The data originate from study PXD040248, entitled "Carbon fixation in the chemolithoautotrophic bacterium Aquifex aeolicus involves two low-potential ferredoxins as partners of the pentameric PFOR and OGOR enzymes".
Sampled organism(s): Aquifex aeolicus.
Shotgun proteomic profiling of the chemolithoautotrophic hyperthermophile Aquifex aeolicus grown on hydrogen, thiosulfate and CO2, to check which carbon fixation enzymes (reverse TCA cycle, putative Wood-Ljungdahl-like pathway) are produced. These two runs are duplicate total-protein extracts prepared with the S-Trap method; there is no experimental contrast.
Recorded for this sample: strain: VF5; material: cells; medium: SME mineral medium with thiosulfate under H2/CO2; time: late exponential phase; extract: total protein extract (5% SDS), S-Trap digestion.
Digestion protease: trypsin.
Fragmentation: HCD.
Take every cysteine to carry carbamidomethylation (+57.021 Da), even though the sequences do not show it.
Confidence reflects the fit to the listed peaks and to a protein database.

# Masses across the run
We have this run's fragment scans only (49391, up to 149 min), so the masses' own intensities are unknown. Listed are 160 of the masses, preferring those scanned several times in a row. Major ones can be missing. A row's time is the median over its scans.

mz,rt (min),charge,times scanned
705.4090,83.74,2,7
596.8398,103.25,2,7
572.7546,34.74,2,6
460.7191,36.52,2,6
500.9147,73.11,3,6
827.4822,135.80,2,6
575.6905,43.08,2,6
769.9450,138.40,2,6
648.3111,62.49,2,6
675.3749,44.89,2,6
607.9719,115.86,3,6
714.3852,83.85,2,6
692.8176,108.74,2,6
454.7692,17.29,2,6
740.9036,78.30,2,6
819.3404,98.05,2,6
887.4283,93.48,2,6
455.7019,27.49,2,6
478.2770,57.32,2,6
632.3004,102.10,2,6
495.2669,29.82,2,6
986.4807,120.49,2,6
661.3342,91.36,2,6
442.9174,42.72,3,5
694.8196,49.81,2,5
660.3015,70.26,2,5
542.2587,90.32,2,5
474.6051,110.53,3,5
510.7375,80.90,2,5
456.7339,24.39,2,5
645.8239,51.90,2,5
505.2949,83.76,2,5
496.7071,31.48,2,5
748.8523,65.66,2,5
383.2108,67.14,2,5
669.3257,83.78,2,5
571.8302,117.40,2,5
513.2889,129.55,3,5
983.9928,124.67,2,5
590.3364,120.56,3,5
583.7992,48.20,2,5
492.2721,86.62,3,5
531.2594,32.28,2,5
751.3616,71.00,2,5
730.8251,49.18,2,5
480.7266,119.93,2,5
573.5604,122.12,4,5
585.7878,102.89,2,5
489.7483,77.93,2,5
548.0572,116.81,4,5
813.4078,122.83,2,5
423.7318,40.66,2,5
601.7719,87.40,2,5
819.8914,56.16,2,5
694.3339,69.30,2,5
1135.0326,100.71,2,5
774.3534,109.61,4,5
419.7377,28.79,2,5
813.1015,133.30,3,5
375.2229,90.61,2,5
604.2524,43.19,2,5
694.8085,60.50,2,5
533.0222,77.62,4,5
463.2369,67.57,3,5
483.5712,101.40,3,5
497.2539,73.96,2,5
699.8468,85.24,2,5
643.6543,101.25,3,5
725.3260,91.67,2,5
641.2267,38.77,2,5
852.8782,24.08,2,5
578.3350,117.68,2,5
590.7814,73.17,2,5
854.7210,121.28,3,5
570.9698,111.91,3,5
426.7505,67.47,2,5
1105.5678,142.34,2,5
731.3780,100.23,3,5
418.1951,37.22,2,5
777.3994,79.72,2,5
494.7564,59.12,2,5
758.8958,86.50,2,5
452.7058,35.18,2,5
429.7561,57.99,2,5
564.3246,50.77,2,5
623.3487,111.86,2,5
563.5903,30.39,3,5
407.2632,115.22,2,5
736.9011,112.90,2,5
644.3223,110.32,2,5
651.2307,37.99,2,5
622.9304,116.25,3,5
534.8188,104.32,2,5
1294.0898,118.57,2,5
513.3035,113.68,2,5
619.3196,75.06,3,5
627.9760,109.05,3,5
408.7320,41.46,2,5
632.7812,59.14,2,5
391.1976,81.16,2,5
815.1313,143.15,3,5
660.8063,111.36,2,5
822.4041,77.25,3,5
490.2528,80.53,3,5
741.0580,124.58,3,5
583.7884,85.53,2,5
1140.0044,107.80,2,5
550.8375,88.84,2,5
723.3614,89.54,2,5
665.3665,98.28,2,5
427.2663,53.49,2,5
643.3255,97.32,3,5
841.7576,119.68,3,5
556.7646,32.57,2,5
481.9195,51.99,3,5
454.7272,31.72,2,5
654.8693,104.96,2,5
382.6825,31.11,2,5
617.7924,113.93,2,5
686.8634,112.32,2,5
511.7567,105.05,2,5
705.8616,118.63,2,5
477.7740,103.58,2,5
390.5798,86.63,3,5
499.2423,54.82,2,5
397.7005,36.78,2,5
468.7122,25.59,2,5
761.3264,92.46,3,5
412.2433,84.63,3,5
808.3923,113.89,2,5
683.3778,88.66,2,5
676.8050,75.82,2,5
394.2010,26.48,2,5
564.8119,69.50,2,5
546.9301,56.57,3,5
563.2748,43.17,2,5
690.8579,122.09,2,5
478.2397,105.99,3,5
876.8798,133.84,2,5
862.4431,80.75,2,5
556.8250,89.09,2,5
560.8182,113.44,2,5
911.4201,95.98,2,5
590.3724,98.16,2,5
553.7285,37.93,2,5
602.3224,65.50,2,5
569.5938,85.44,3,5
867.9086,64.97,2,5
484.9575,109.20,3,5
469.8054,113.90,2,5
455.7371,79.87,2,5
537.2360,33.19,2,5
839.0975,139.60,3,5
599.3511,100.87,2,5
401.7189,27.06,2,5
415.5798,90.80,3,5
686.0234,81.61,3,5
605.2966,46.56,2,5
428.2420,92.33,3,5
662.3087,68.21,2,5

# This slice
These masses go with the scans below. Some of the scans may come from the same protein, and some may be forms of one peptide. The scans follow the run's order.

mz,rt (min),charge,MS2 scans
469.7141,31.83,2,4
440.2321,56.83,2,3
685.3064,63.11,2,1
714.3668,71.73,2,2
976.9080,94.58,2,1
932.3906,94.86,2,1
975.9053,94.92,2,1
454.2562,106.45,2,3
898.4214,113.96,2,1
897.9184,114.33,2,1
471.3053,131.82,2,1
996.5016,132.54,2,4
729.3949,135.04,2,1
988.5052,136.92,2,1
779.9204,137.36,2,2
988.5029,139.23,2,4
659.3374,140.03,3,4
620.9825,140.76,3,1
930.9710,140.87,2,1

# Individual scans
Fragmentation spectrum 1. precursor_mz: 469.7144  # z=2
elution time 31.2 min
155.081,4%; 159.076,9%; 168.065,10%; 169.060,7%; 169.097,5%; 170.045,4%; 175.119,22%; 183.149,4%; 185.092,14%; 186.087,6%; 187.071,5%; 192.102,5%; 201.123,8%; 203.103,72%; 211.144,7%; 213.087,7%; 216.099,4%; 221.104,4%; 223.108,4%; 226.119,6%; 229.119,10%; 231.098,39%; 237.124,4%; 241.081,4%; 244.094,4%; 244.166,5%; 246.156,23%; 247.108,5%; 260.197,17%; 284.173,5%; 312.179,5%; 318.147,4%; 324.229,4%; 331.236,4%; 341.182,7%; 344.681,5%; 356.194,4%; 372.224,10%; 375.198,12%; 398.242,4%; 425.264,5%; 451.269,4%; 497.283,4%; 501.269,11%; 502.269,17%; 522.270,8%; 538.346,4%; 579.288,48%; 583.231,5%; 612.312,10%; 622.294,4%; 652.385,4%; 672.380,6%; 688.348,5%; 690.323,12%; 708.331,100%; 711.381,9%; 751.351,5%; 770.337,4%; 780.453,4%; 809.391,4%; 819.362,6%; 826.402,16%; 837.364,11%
Annotated peaks: none
Hits: no confident match

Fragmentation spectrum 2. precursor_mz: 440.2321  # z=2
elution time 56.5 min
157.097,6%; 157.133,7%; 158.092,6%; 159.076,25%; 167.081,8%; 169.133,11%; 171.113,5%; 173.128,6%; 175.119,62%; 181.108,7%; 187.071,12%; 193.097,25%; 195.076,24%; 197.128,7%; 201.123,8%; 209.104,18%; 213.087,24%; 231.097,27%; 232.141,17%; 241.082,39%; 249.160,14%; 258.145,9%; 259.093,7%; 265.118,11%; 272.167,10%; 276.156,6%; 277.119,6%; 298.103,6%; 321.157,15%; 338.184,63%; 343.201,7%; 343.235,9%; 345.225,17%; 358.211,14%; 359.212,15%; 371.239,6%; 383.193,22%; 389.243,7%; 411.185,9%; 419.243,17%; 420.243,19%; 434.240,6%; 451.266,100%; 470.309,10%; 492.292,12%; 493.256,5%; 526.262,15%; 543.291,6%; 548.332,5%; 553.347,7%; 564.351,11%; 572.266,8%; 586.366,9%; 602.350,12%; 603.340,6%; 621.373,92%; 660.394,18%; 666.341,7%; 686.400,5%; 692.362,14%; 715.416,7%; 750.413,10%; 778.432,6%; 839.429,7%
Annotated peaks: none
Hits: no peptide assigned

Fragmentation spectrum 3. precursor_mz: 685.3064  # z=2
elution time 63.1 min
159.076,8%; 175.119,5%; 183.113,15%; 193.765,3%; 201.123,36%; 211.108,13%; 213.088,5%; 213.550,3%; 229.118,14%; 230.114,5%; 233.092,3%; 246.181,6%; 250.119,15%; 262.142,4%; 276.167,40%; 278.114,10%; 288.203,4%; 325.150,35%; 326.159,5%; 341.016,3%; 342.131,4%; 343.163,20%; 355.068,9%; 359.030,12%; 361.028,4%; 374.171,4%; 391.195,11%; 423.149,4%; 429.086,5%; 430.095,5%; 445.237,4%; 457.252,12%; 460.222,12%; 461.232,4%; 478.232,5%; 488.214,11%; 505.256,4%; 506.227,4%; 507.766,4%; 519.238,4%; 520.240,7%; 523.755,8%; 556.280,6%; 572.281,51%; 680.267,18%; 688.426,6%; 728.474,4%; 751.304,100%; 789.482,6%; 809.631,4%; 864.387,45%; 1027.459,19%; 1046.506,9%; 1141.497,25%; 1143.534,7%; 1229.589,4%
Annotated peaks: y1 +R 175.119, y2 +T 276.167, y3 +D 391.195, y4 +E 520.240, y5 +C 680.267, y6 +A 751.304, y7 +I 864.387, y8 +Y 1027.459, y9 +N 1141.497, b2 +EV 229.118, b3 +N 343.163, b4 +Y 506.227, y3-NH3 374.171, b2-H2O 211.108, b3-H2O 325.150, b4-H2O 488.214, a2 201.123, a4 478.232, internal-NY-CO 250.119, internal-NY 278.114
Hits: {"EVNYIACEDTR": "99%"}

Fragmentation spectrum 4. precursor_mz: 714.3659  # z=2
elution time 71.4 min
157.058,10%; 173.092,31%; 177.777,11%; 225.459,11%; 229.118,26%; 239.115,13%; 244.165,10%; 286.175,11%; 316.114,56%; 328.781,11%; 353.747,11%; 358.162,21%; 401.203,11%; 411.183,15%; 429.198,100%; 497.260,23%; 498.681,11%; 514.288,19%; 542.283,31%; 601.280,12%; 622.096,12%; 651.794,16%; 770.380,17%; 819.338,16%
Annotated peaks: none
Hits: unidentified

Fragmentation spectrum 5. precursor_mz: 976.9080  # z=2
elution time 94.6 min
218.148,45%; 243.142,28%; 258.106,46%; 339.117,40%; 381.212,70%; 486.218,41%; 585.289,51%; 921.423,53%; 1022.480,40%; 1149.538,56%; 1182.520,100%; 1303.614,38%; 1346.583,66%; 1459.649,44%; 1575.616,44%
Annotated peaks: y2 +AK 218.148, y3 +Y 381.212, y7 921.423, y8 +T 1022.480, y9 +C 1182.520, b3-H2O 258.106
Hits: {"SSTTDNYCTTEFYYAK isolated at M+2": "85%", "another sequence or form": "15%"}

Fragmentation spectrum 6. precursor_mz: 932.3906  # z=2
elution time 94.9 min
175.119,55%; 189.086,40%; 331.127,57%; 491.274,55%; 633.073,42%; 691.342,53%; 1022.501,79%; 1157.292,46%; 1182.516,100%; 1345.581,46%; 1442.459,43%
Annotated peaks: y5 691.342, y8 +TTE 1022.501, y9 +C 1182.516, y10 +Y 1345.581, b2 +ST 189.086, internal-TDN 331.127
Hits: {"STTDNYCTTEFYYAK": "90%"}

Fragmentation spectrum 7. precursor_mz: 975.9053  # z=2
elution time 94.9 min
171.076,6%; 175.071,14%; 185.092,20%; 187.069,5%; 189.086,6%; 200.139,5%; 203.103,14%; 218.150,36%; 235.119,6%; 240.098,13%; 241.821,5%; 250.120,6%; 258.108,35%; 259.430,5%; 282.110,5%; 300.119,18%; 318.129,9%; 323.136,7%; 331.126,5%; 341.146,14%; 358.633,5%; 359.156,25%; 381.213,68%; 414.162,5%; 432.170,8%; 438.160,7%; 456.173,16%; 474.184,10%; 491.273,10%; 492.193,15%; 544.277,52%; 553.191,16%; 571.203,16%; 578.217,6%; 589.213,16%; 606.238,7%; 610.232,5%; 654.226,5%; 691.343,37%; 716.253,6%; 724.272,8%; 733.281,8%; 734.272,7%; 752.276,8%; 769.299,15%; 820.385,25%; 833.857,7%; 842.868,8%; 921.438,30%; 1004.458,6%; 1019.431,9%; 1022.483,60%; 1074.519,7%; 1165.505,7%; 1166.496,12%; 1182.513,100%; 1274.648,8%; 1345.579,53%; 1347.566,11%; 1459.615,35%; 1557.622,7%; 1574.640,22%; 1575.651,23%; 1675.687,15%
Compared with scan 6, the neutral mass is about 87.03 Da heavier. The peaks in common include scan 6's y5, y8, y9 and y10.
Annotated peaks: y2 +AK 218.150, y3 +Y 381.213, y4 +Y 544.277, y5 +F 691.343, y6 +E 820.385, y7 +T 921.438, y8 +T 1022.483, y9 +C 1182.513, y10 +Y 1345.579, y11 +N 1459.615, y12 +D 1574.640, y13 +T 1675.687, b2 +SS 175.071, b5 +TTD 492.193, b6 +N 606.238, b7 +Y 769.299, y2-H2O 200.139, y12-NH3 1557.622, b3-H2O 258.108, b4-H2O 359.156, b5-H2O 474.184, b6-NH3 589.213, b7-NH3 752.276, internal-ST-H2O 171.076, internal-TT-H2O 185.092, internal-ST 189.086, internal-TT 203.103, internal-TTD-H2O 300.119, internal-TTD 318.129, internal-TDN 331.126, internal-TTDN 432.170, y12 13C 1575.651
Hits: {"SSTTDNYCTTEFYYAK": "99%"}

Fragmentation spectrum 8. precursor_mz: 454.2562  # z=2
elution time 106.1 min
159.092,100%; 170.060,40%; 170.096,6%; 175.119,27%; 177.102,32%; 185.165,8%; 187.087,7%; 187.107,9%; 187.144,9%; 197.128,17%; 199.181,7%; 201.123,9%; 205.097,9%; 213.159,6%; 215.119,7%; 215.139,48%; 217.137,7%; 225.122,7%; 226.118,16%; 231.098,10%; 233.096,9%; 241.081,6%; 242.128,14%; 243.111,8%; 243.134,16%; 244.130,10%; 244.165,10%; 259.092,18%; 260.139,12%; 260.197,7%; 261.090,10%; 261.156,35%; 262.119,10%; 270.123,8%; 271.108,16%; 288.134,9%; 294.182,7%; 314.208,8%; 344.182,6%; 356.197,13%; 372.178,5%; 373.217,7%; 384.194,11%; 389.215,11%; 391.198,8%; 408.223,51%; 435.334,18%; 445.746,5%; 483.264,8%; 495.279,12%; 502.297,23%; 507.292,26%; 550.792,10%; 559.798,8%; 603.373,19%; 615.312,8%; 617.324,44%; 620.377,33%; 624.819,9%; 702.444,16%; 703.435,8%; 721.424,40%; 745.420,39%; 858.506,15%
Annotated peaks: none
Hits: none found

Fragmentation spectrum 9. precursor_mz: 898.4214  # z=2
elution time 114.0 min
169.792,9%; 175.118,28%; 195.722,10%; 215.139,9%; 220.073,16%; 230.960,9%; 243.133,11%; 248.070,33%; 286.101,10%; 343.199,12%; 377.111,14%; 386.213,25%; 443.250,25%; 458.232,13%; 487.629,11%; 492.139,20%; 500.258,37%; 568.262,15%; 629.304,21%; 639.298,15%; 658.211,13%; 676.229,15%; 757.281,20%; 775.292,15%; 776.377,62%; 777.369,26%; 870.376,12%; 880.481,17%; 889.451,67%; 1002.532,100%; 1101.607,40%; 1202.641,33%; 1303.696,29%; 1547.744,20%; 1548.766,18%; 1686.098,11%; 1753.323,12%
Annotated peaks: y1 +R 175.118, y3 +PN 386.213, y4 +N 500.258, y5 +E 629.304, y6 +F 776.377, y7 +L 889.451, y8 +I 1002.532, y9 +V 1101.607, y10 +T 1202.641, y11 +T 1303.696, y13 +ED 1547.744, b2 +SC 248.070, b3 +E 377.111, b4 +D 492.139, b6-H2O 676.229, b7-H2O 775.292, a2 220.073
Hits: {"SCEDTTVILFENPNR isolated at M+1": "99%"}

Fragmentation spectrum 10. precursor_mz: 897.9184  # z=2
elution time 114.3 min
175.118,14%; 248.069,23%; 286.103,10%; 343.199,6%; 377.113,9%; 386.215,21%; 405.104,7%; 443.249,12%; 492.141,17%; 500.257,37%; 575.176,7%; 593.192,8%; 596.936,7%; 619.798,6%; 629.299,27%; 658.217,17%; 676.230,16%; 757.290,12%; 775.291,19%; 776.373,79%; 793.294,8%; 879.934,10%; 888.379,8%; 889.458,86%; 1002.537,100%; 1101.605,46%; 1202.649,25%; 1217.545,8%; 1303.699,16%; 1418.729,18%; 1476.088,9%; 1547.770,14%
Annotated peaks: y1 +R 175.118, y3 +PN 386.215, y4 +N 500.257, y5 +E 629.299, y6 +F 776.373, y7 +L 889.458, y8 +I 1002.537, y9 +V 1101.605, y10 +T 1202.649, y11 +T 1303.699, y12 +D 1418.729, y13 +E 1547.770, b2 +SC 248.069, b3 +E 377.113, b4 +D 492.141, b5 +T 593.192, b7 +TV 793.294, b5-H2O 575.176, b6-H2O 676.230, b7-H2O 775.291, b8-H2O 888.379
Hits: {"SCEDTTVILFENPNR": "99%"}

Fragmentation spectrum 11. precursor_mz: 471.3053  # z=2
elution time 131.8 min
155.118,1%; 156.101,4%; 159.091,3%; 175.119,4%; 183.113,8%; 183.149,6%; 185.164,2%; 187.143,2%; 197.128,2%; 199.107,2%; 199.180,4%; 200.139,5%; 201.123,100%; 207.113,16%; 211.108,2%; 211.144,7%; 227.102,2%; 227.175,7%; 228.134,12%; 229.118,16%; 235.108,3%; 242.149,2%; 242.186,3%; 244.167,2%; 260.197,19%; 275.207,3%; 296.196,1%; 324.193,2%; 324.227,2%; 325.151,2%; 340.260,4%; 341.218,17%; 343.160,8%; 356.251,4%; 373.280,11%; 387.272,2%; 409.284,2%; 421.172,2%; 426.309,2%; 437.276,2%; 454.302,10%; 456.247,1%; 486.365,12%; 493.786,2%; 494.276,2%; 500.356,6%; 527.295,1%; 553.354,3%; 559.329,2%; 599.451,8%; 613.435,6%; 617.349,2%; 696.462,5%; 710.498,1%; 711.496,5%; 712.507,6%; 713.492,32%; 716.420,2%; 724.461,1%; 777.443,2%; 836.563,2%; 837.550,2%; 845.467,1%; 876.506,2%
Annotated peaks: y2 +LK 260.197, y3 +L 373.280, y4 +L 486.365, y5 +I 599.451, y6 +N 713.492, b2 +DL 229.118, b3 +N 343.160, b4 +I 456.247, y2-H2O 242.186, y3-NH3 356.251, y6-NH3 696.462, b2-H2O 211.108, b3-H2O 325.151, a2 201.123, internal-IL-CO 199.180, internal-LN-CO 200.139, internal-IL 227.175, internal-LN 228.134, internal-ILL 340.260, internal-LNI 341.218, internal-LNIL 454.302
Hits: {"DLNILLLK": "99%"}

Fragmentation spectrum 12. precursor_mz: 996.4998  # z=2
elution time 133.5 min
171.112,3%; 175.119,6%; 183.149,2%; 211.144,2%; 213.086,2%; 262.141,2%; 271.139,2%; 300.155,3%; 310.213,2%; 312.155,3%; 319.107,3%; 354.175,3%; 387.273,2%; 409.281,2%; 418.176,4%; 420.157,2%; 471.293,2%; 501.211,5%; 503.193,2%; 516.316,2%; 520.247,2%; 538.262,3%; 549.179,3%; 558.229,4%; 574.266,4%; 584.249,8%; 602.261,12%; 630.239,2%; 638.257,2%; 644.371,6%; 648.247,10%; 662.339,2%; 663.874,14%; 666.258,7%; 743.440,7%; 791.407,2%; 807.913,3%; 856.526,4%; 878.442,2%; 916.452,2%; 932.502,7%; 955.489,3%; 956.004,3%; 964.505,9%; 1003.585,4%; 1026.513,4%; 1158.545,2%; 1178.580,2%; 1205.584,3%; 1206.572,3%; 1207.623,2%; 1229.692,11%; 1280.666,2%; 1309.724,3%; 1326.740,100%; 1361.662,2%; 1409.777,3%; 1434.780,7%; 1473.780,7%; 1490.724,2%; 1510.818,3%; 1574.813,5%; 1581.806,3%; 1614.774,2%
Annotated peaks: y1 +R 175.119, y3 +VL 387.273, y4 +E 516.316, y5 +Q 644.371, y6 +V 743.440, y7 +I 856.526, y8 +F 1003.585, y10 +PE 1229.692, y11 +P 1326.740, y11^2+ 663.874, y12 +M(+15.99) 1473.780, y13 +T 1574.813, b4 271.139, b5 +M(+15.99) 418.176, b7 +TM(+15.99) 666.258, y11-NH3 1309.724, y12-CH4SO 1409.777, y13-CH4SO 1510.818, b5-CH4SO 354.175, b6-H2O 501.211, b7-CH4SO 602.261, b7-H2O 648.247, parent-CH4SO^2+ 964.505, internal-GGGM(+15.99) 319.107
Hits: {"VGGGM(+15.99)TM(+15.99)PPEFIVQEVLR": "99%"}

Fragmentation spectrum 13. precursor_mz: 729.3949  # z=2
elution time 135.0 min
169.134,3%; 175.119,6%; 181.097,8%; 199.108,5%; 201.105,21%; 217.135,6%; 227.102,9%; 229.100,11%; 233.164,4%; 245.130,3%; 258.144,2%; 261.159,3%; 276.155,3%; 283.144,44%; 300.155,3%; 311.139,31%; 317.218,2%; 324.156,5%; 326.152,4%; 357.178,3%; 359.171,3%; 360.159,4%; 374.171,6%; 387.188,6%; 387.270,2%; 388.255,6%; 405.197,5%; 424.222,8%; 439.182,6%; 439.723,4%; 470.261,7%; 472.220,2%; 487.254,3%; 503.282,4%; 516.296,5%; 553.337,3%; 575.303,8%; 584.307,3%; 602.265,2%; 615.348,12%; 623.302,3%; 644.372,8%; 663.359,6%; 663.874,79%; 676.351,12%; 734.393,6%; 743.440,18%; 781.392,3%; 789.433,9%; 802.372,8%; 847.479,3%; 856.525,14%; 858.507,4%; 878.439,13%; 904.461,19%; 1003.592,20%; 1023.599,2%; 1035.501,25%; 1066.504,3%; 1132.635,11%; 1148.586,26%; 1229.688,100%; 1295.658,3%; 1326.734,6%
Against scan 12, the neutral mass is about 534.21 Da lighter. The peaks in common include scan 12's y3, y5, y6, y7, y8, y10, y11 and y11^2+.
Annotated peaks: y1 +R 175.119, y3 +VL 387.270, y5 +QE 644.372, y6 +V 743.440, y7 +I 856.525, y8 +F 1003.592, y9 +E 1132.635, y10 +P 1229.688, y10^2+ 615.348, y11 +P 1326.734, y11^2+ 663.874, b2 +MP 229.100, b3 +P 326.152, b5 +EF 602.265, a2 201.105, internal-PE-CO 199.108, internal-PE 227.102, internal-FI-CO 233.164, internal-FI 261.159, internal-PPE 324.156, internal-VQE 357.178, internal-PEF 374.171, internal-IVQE 470.261, internal-PEFI 487.254, internal-PPEFI 584.307
Hits: {"MPPEFIVQEVLR": "99%"}

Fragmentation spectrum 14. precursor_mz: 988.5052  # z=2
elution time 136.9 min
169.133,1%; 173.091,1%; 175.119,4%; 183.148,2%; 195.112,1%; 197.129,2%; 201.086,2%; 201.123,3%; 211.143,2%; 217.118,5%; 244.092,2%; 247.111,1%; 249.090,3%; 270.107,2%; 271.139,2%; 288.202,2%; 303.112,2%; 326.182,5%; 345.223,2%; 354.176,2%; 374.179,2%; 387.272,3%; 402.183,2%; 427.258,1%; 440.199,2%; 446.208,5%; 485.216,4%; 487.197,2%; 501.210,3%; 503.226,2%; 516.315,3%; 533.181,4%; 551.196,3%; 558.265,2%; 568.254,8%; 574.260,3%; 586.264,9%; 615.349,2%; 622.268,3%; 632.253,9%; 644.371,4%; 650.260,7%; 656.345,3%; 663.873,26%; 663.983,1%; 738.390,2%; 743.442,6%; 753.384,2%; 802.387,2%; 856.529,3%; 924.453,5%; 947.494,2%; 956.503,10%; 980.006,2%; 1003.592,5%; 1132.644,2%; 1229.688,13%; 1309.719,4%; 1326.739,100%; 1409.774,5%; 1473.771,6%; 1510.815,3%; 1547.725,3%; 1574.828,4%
Relative to scan 12, this peptide measures about 15.99 Da lighter. The peaks in common include scan 12's y6, y7, y8, y10, y11, y11^2+, y12 and y13. Shifted by that mass: that scan's b5 to 402.183, b7 to 650.260.
Annotated peaks: y1 +R 175.119, y2 +L 288.202, y3 +V 387.272, y4 +E 516.315, y5 +Q 644.371, y6 +V 743.442, y7 +I 856.529, y8 +F 1003.592, y9 +E 1132.644, y10 +P 1229.688, y10^2+ 615.349, y11 +P 1326.739, y11^2+ 663.873, y12 +M(+15.99) 1473.771, y13 +T 1574.828, b4 271.139, b5 +M 402.183, b6 +T 503.226, b7 +M(+15.99) 650.260, y11-NH3 1309.719, y12-CH4SO 1409.774, y13-CH4SO 1510.815, b6-H2O 485.216, b7-CH4SO 586.264, b7-H2O 632.253, a7 622.268, parent-CH4SO^2+ 956.503, internal-PP 195.112, internal-TM(+15.99) 249.090, internal-GGGM 303.112
Hits: {"VGGGMTM(+15.99)PPEFIVQEVLR": "99%"}

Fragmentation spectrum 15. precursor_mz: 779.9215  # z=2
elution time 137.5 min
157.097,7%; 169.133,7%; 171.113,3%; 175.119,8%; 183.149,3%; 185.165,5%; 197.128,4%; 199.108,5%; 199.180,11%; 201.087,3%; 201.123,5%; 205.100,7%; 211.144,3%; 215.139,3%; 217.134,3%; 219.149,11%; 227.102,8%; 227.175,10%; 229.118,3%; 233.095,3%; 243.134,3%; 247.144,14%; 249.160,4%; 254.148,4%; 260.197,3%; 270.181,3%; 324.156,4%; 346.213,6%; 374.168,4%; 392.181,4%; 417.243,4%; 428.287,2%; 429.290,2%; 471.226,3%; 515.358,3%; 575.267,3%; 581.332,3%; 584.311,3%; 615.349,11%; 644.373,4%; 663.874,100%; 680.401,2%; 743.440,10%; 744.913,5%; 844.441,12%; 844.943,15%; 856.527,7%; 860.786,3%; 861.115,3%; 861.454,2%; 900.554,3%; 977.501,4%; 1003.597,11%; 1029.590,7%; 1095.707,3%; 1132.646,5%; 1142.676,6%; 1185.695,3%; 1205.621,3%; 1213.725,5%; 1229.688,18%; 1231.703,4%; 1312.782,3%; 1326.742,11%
Against scan 13, this peptide measures about 101.05 Da heavier. Recurring here: scan 13's y6, y7, y8, y9, y10, y10^2+, y11 and y11^2+.
Annotated peaks: y1 +R 175.119, y5 644.373, y6 +V 743.440, y7 +I 856.527, y8 +F 1003.597, y9 +E 1132.646, y10 +P 1229.688, y10^2+ 615.349, y11 +P 1326.742, y11^2+ 663.874, b2 +TM 233.095, a2 205.100, internal-PE-CO 199.108, internal-EV-CO 201.123, internal-PE 227.102, internal-EV 229.118, internal-PPE 324.156, internal-PPEF 471.226, internal-PPEFI 584.311
Hits: {"TMPPEFIVQEVLR": "99%"}

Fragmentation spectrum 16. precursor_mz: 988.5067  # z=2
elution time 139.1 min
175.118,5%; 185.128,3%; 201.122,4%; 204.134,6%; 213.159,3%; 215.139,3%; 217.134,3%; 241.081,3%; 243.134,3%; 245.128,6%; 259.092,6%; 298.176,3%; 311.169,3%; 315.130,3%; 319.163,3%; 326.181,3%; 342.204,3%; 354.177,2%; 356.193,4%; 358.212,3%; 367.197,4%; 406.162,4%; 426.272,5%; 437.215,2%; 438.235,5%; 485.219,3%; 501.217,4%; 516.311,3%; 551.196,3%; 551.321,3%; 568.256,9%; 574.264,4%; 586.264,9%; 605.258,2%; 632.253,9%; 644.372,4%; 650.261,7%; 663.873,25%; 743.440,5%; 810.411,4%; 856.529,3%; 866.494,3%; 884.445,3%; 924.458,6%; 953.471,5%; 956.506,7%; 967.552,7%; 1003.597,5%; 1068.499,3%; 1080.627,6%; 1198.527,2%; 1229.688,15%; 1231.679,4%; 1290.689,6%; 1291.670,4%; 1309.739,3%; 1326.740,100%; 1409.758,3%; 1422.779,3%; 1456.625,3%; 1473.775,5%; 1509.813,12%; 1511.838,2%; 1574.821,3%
The same precursor as scan 14, but 2 min later. Shared peaks include that scan's y6, y7, y8, y10, y11, y11^2+, y12 and y13.
Annotated peaks: y1 +R 175.118, y4 +EVL 516.311, y5 +Q 644.372, y6 +V 743.440, y7 +I 856.529, y8 +F 1003.597, y10 +PE 1229.688, y11 +P 1326.740, y11^2+ 663.873, y12 +M(+15.99) 1473.775, y13 +T 1574.821, b7 650.261, b6-H2O 485.219, b7-CH4SO 586.264, b7-H2O 632.253, parent-CH4SO^2+ 956.506, internal-IV 213.159, internal-EVL 342.204
Hits: {"VGGGMTM(+15.99)PPEFIVQEVLR": "99%"}

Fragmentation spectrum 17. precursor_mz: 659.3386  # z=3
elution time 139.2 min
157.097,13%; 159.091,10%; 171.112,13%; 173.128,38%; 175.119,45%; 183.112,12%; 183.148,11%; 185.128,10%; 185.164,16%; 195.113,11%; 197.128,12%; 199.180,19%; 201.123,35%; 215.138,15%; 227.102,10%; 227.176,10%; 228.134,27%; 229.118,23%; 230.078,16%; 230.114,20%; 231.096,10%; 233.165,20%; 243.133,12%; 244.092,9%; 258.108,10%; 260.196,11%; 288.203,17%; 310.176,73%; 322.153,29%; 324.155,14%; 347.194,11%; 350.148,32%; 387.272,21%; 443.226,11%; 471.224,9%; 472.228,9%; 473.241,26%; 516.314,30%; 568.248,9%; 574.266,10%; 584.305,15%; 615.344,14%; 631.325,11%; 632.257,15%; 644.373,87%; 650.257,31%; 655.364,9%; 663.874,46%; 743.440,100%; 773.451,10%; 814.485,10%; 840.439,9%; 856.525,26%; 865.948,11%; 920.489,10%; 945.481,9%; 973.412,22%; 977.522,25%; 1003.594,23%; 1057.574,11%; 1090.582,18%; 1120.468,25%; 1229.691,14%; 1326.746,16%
Same neutral mass as scan 14, in a different charge state, but 2 min later. A modification may sit on another residue here, which would move the fragments between the two sites. Recurring here: that scan's y5, y6, y7, y8, y10, y10^2+, y11 and y11^2+.
Annotated peaks: y1 +R 175.119, y2 +L 288.203, y3 +V 387.272, y4 +E 516.314, y5 +Q 644.373, y6 +V 743.440, y7 +I 856.525, y8 +F 1003.594, y10 +PE 1229.691, y10^2+ 615.344, y11 +P 1326.746, y11^2+ 663.874, b2 +VG 157.097, b7 650.257, b10 +PPE 973.412, y11-NH3^2+ 655.364, b7-H2O 632.257, internal-PP 195.113, internal-EV-CO 201.123, internal-PE 227.102, internal-VQ 228.134, internal-EV 229.118, internal-QE-CO 230.114, internal-QE 258.108, internal-PPE 324.155, internal-PPEF 471.224, internal-PPEFI 584.305
Hits: {"VGGGM(+15.99)TMPPEFIVQEVLR": "55%", "VGGGMTM(+15.99)PPEFIVQEVLR": "40%"}
These differ only in where the modification sits.

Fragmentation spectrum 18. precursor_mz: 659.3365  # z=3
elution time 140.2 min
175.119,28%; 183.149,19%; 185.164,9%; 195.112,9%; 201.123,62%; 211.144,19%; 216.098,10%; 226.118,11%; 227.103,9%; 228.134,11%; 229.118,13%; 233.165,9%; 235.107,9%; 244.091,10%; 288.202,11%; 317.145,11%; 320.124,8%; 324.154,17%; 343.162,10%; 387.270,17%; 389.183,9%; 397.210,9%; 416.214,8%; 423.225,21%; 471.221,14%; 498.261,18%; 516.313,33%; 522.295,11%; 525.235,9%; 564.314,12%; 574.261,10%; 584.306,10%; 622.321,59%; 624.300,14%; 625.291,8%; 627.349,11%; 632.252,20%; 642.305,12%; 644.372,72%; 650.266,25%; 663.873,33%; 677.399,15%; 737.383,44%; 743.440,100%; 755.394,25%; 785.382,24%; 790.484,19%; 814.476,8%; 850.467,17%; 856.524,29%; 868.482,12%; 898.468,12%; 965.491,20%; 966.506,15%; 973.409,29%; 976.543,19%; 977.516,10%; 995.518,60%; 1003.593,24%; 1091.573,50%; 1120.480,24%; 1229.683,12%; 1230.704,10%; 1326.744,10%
The same neutral mass as scan 14, at another charge, but 3 min later. The peaks in common include scan 14's y4, y5, y6, y7, y8, y10, y11 and y11^2+.
Annotated peaks: y1 +R 175.119, y2 +L 288.202, y3 +V 387.270, y4 +E 516.313, y5 +Q 644.372, y6 +V 743.440, y7 +I 856.524, y8 +F 1003.593, y10 +PE 1229.683, y11 +P 1326.744, y11^2+ 663.873, b7 650.266, b10 +PPE 973.409, b11 +F 1120.480, y5-NH3 627.349, b7-H2O 632.252, internal-PPE 324.154, internal-PPEF 471.221, internal-PPEFI 584.306
Hits: {"VGGGMTM(+15.99)PPEFIVQEVLR": "75%", "VGGGM(+15.99)TMPPEFIVQEVLR": "20%"}
These differ only in where the modification sits.

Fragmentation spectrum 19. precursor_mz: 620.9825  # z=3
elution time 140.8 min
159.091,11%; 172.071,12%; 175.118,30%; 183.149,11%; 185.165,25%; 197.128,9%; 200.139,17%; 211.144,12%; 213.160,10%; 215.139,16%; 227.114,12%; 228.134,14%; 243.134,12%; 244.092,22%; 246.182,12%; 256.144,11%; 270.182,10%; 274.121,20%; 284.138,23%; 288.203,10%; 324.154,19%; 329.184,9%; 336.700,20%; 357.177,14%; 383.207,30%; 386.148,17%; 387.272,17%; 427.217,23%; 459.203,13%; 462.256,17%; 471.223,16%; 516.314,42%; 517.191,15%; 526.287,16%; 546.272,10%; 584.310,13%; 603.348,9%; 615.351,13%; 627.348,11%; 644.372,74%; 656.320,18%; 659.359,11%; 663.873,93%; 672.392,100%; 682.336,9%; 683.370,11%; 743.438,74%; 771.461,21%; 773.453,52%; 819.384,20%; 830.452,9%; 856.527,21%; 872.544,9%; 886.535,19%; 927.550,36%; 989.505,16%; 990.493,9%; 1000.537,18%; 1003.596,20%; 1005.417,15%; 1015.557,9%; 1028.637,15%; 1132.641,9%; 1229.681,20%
Compared with scan 15, the neutral mass is about 302.10 Da heavier. The peaks in common include that scan's y5, y6, y7, y8, y9, y10, y10^2+ and y11^2+.
Annotated peaks: y1 +R 175.118, y2 +L 288.203, y3 +V 387.272, y4 +E 516.314, y5 +Q 644.372, y6 +V 743.438, y7 +I 856.527, y8 +F 1003.596, y9 +E 1132.641, y10 +P 1229.681, y10^2+ 615.351, y11^2+ +P 663.873, b3 +GGG 172.071, b10 1005.417, y5-NH3 627.348, b5-H2O 386.148, b6-H2O 517.191, internal-PPE 324.154, internal-VQE 357.177, internal-PPEF 471.223, internal-PPEFI 584.310
Hits: {"GGGMTMPPEFIVQEVLR": "99%"}

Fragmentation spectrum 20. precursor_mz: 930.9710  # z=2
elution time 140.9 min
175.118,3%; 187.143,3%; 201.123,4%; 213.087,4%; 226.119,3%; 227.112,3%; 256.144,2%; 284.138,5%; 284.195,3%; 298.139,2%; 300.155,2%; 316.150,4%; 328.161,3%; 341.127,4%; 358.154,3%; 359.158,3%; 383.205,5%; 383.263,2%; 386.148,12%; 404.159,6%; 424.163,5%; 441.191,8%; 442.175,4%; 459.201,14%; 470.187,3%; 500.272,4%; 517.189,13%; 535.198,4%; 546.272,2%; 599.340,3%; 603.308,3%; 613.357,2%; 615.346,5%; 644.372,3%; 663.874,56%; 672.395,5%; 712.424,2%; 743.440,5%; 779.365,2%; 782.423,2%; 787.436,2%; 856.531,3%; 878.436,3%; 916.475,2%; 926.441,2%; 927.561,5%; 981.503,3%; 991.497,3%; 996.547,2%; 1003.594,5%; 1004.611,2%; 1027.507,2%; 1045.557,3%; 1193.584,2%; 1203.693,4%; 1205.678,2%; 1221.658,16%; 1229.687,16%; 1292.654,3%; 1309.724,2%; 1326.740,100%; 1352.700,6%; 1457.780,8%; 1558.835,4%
The same neutral mass as scan 19, in a different charge state and at about the same time. Recurring here: scan 19's y1, y5, y6, y7, y8, y10, y10^2+ and y11^2+.
Annotated peaks: y1 +R 175.118, y5 644.372, y6 +V 743.440, y7 +I 856.531, y8 +F 1003.594, y10 +PE 1229.687, y10^2+ 615.346, y11 +P 1326.740, y11^2+ 663.874, y12 +M 1457.780, y13 +T 1558.835, b5 404.159, b6 +M 535.198, y11-NH3 1309.724, b5-H2O 386.148, b6-H2O 517.189
Hits: {"GGGMTMPPEFIVQEVLR": "99%"}

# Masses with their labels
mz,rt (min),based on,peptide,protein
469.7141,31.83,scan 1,unlabelled,-
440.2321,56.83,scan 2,unlabelled,-
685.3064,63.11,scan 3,EVNYIACEDTR,rsmI
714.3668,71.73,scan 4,unlabelled,-
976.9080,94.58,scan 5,SSTTDNYCTTEFYYAK isolated at M+2,dmsC
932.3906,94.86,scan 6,STTDNYCTTEFYYAK,dmsC
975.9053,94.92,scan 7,SSTTDNYCTTEFYYAK,dmsC
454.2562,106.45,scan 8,unlabelled,-
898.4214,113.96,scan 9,SCEDTTVILFENPNR isolated at M+1,rsmI
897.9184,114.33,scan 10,SCEDTTVILFENPNR,rsmI
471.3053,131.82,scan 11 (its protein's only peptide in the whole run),DLNILLLK,lpxK (rests on one peptide)
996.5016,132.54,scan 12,VGGGM(+15.99)TM(+15.99)PPEFIVQEVLR,forA1
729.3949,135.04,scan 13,MPPEFIVQEVLR,forA1
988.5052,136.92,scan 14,VGGGMTM(+15.99)PPEFIVQEVLR,forA1
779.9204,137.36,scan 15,TMPPEFIVQEVLR,forA1
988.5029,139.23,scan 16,VGGGMTM(+15.99)PPEFIVQEVLR,forA1
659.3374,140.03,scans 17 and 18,VGGGMTM(+15.99)PPEFIVQEVLR (site uncertain),forA1
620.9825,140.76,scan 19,GGGMTMPPEFIVQEVLR,forA1
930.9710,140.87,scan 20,GGGMTMPPEFIVQEVLR,forA1

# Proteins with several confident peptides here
- Scans 3, 9 and 10: 2 peptides of Ribosomal RNA small subunit methyltransferase I (rsmI, O67195). These scans cover residues 27-37 and 149-163 of its 221 residues.
- Scans 5, 6 and 7: 2 peptides of DMSO reductase chain C (dmsC, O67278). These scans cover residues 229-244 of its 337 residues.
- Scans 12, 13, 14, 15, 16, 17, 18, 19 and 20: 4 peptides of Ferredoxin oxidoreductase alpha subunit (forA1, O67254). These scans cover residues 377-394 of its 404 residues.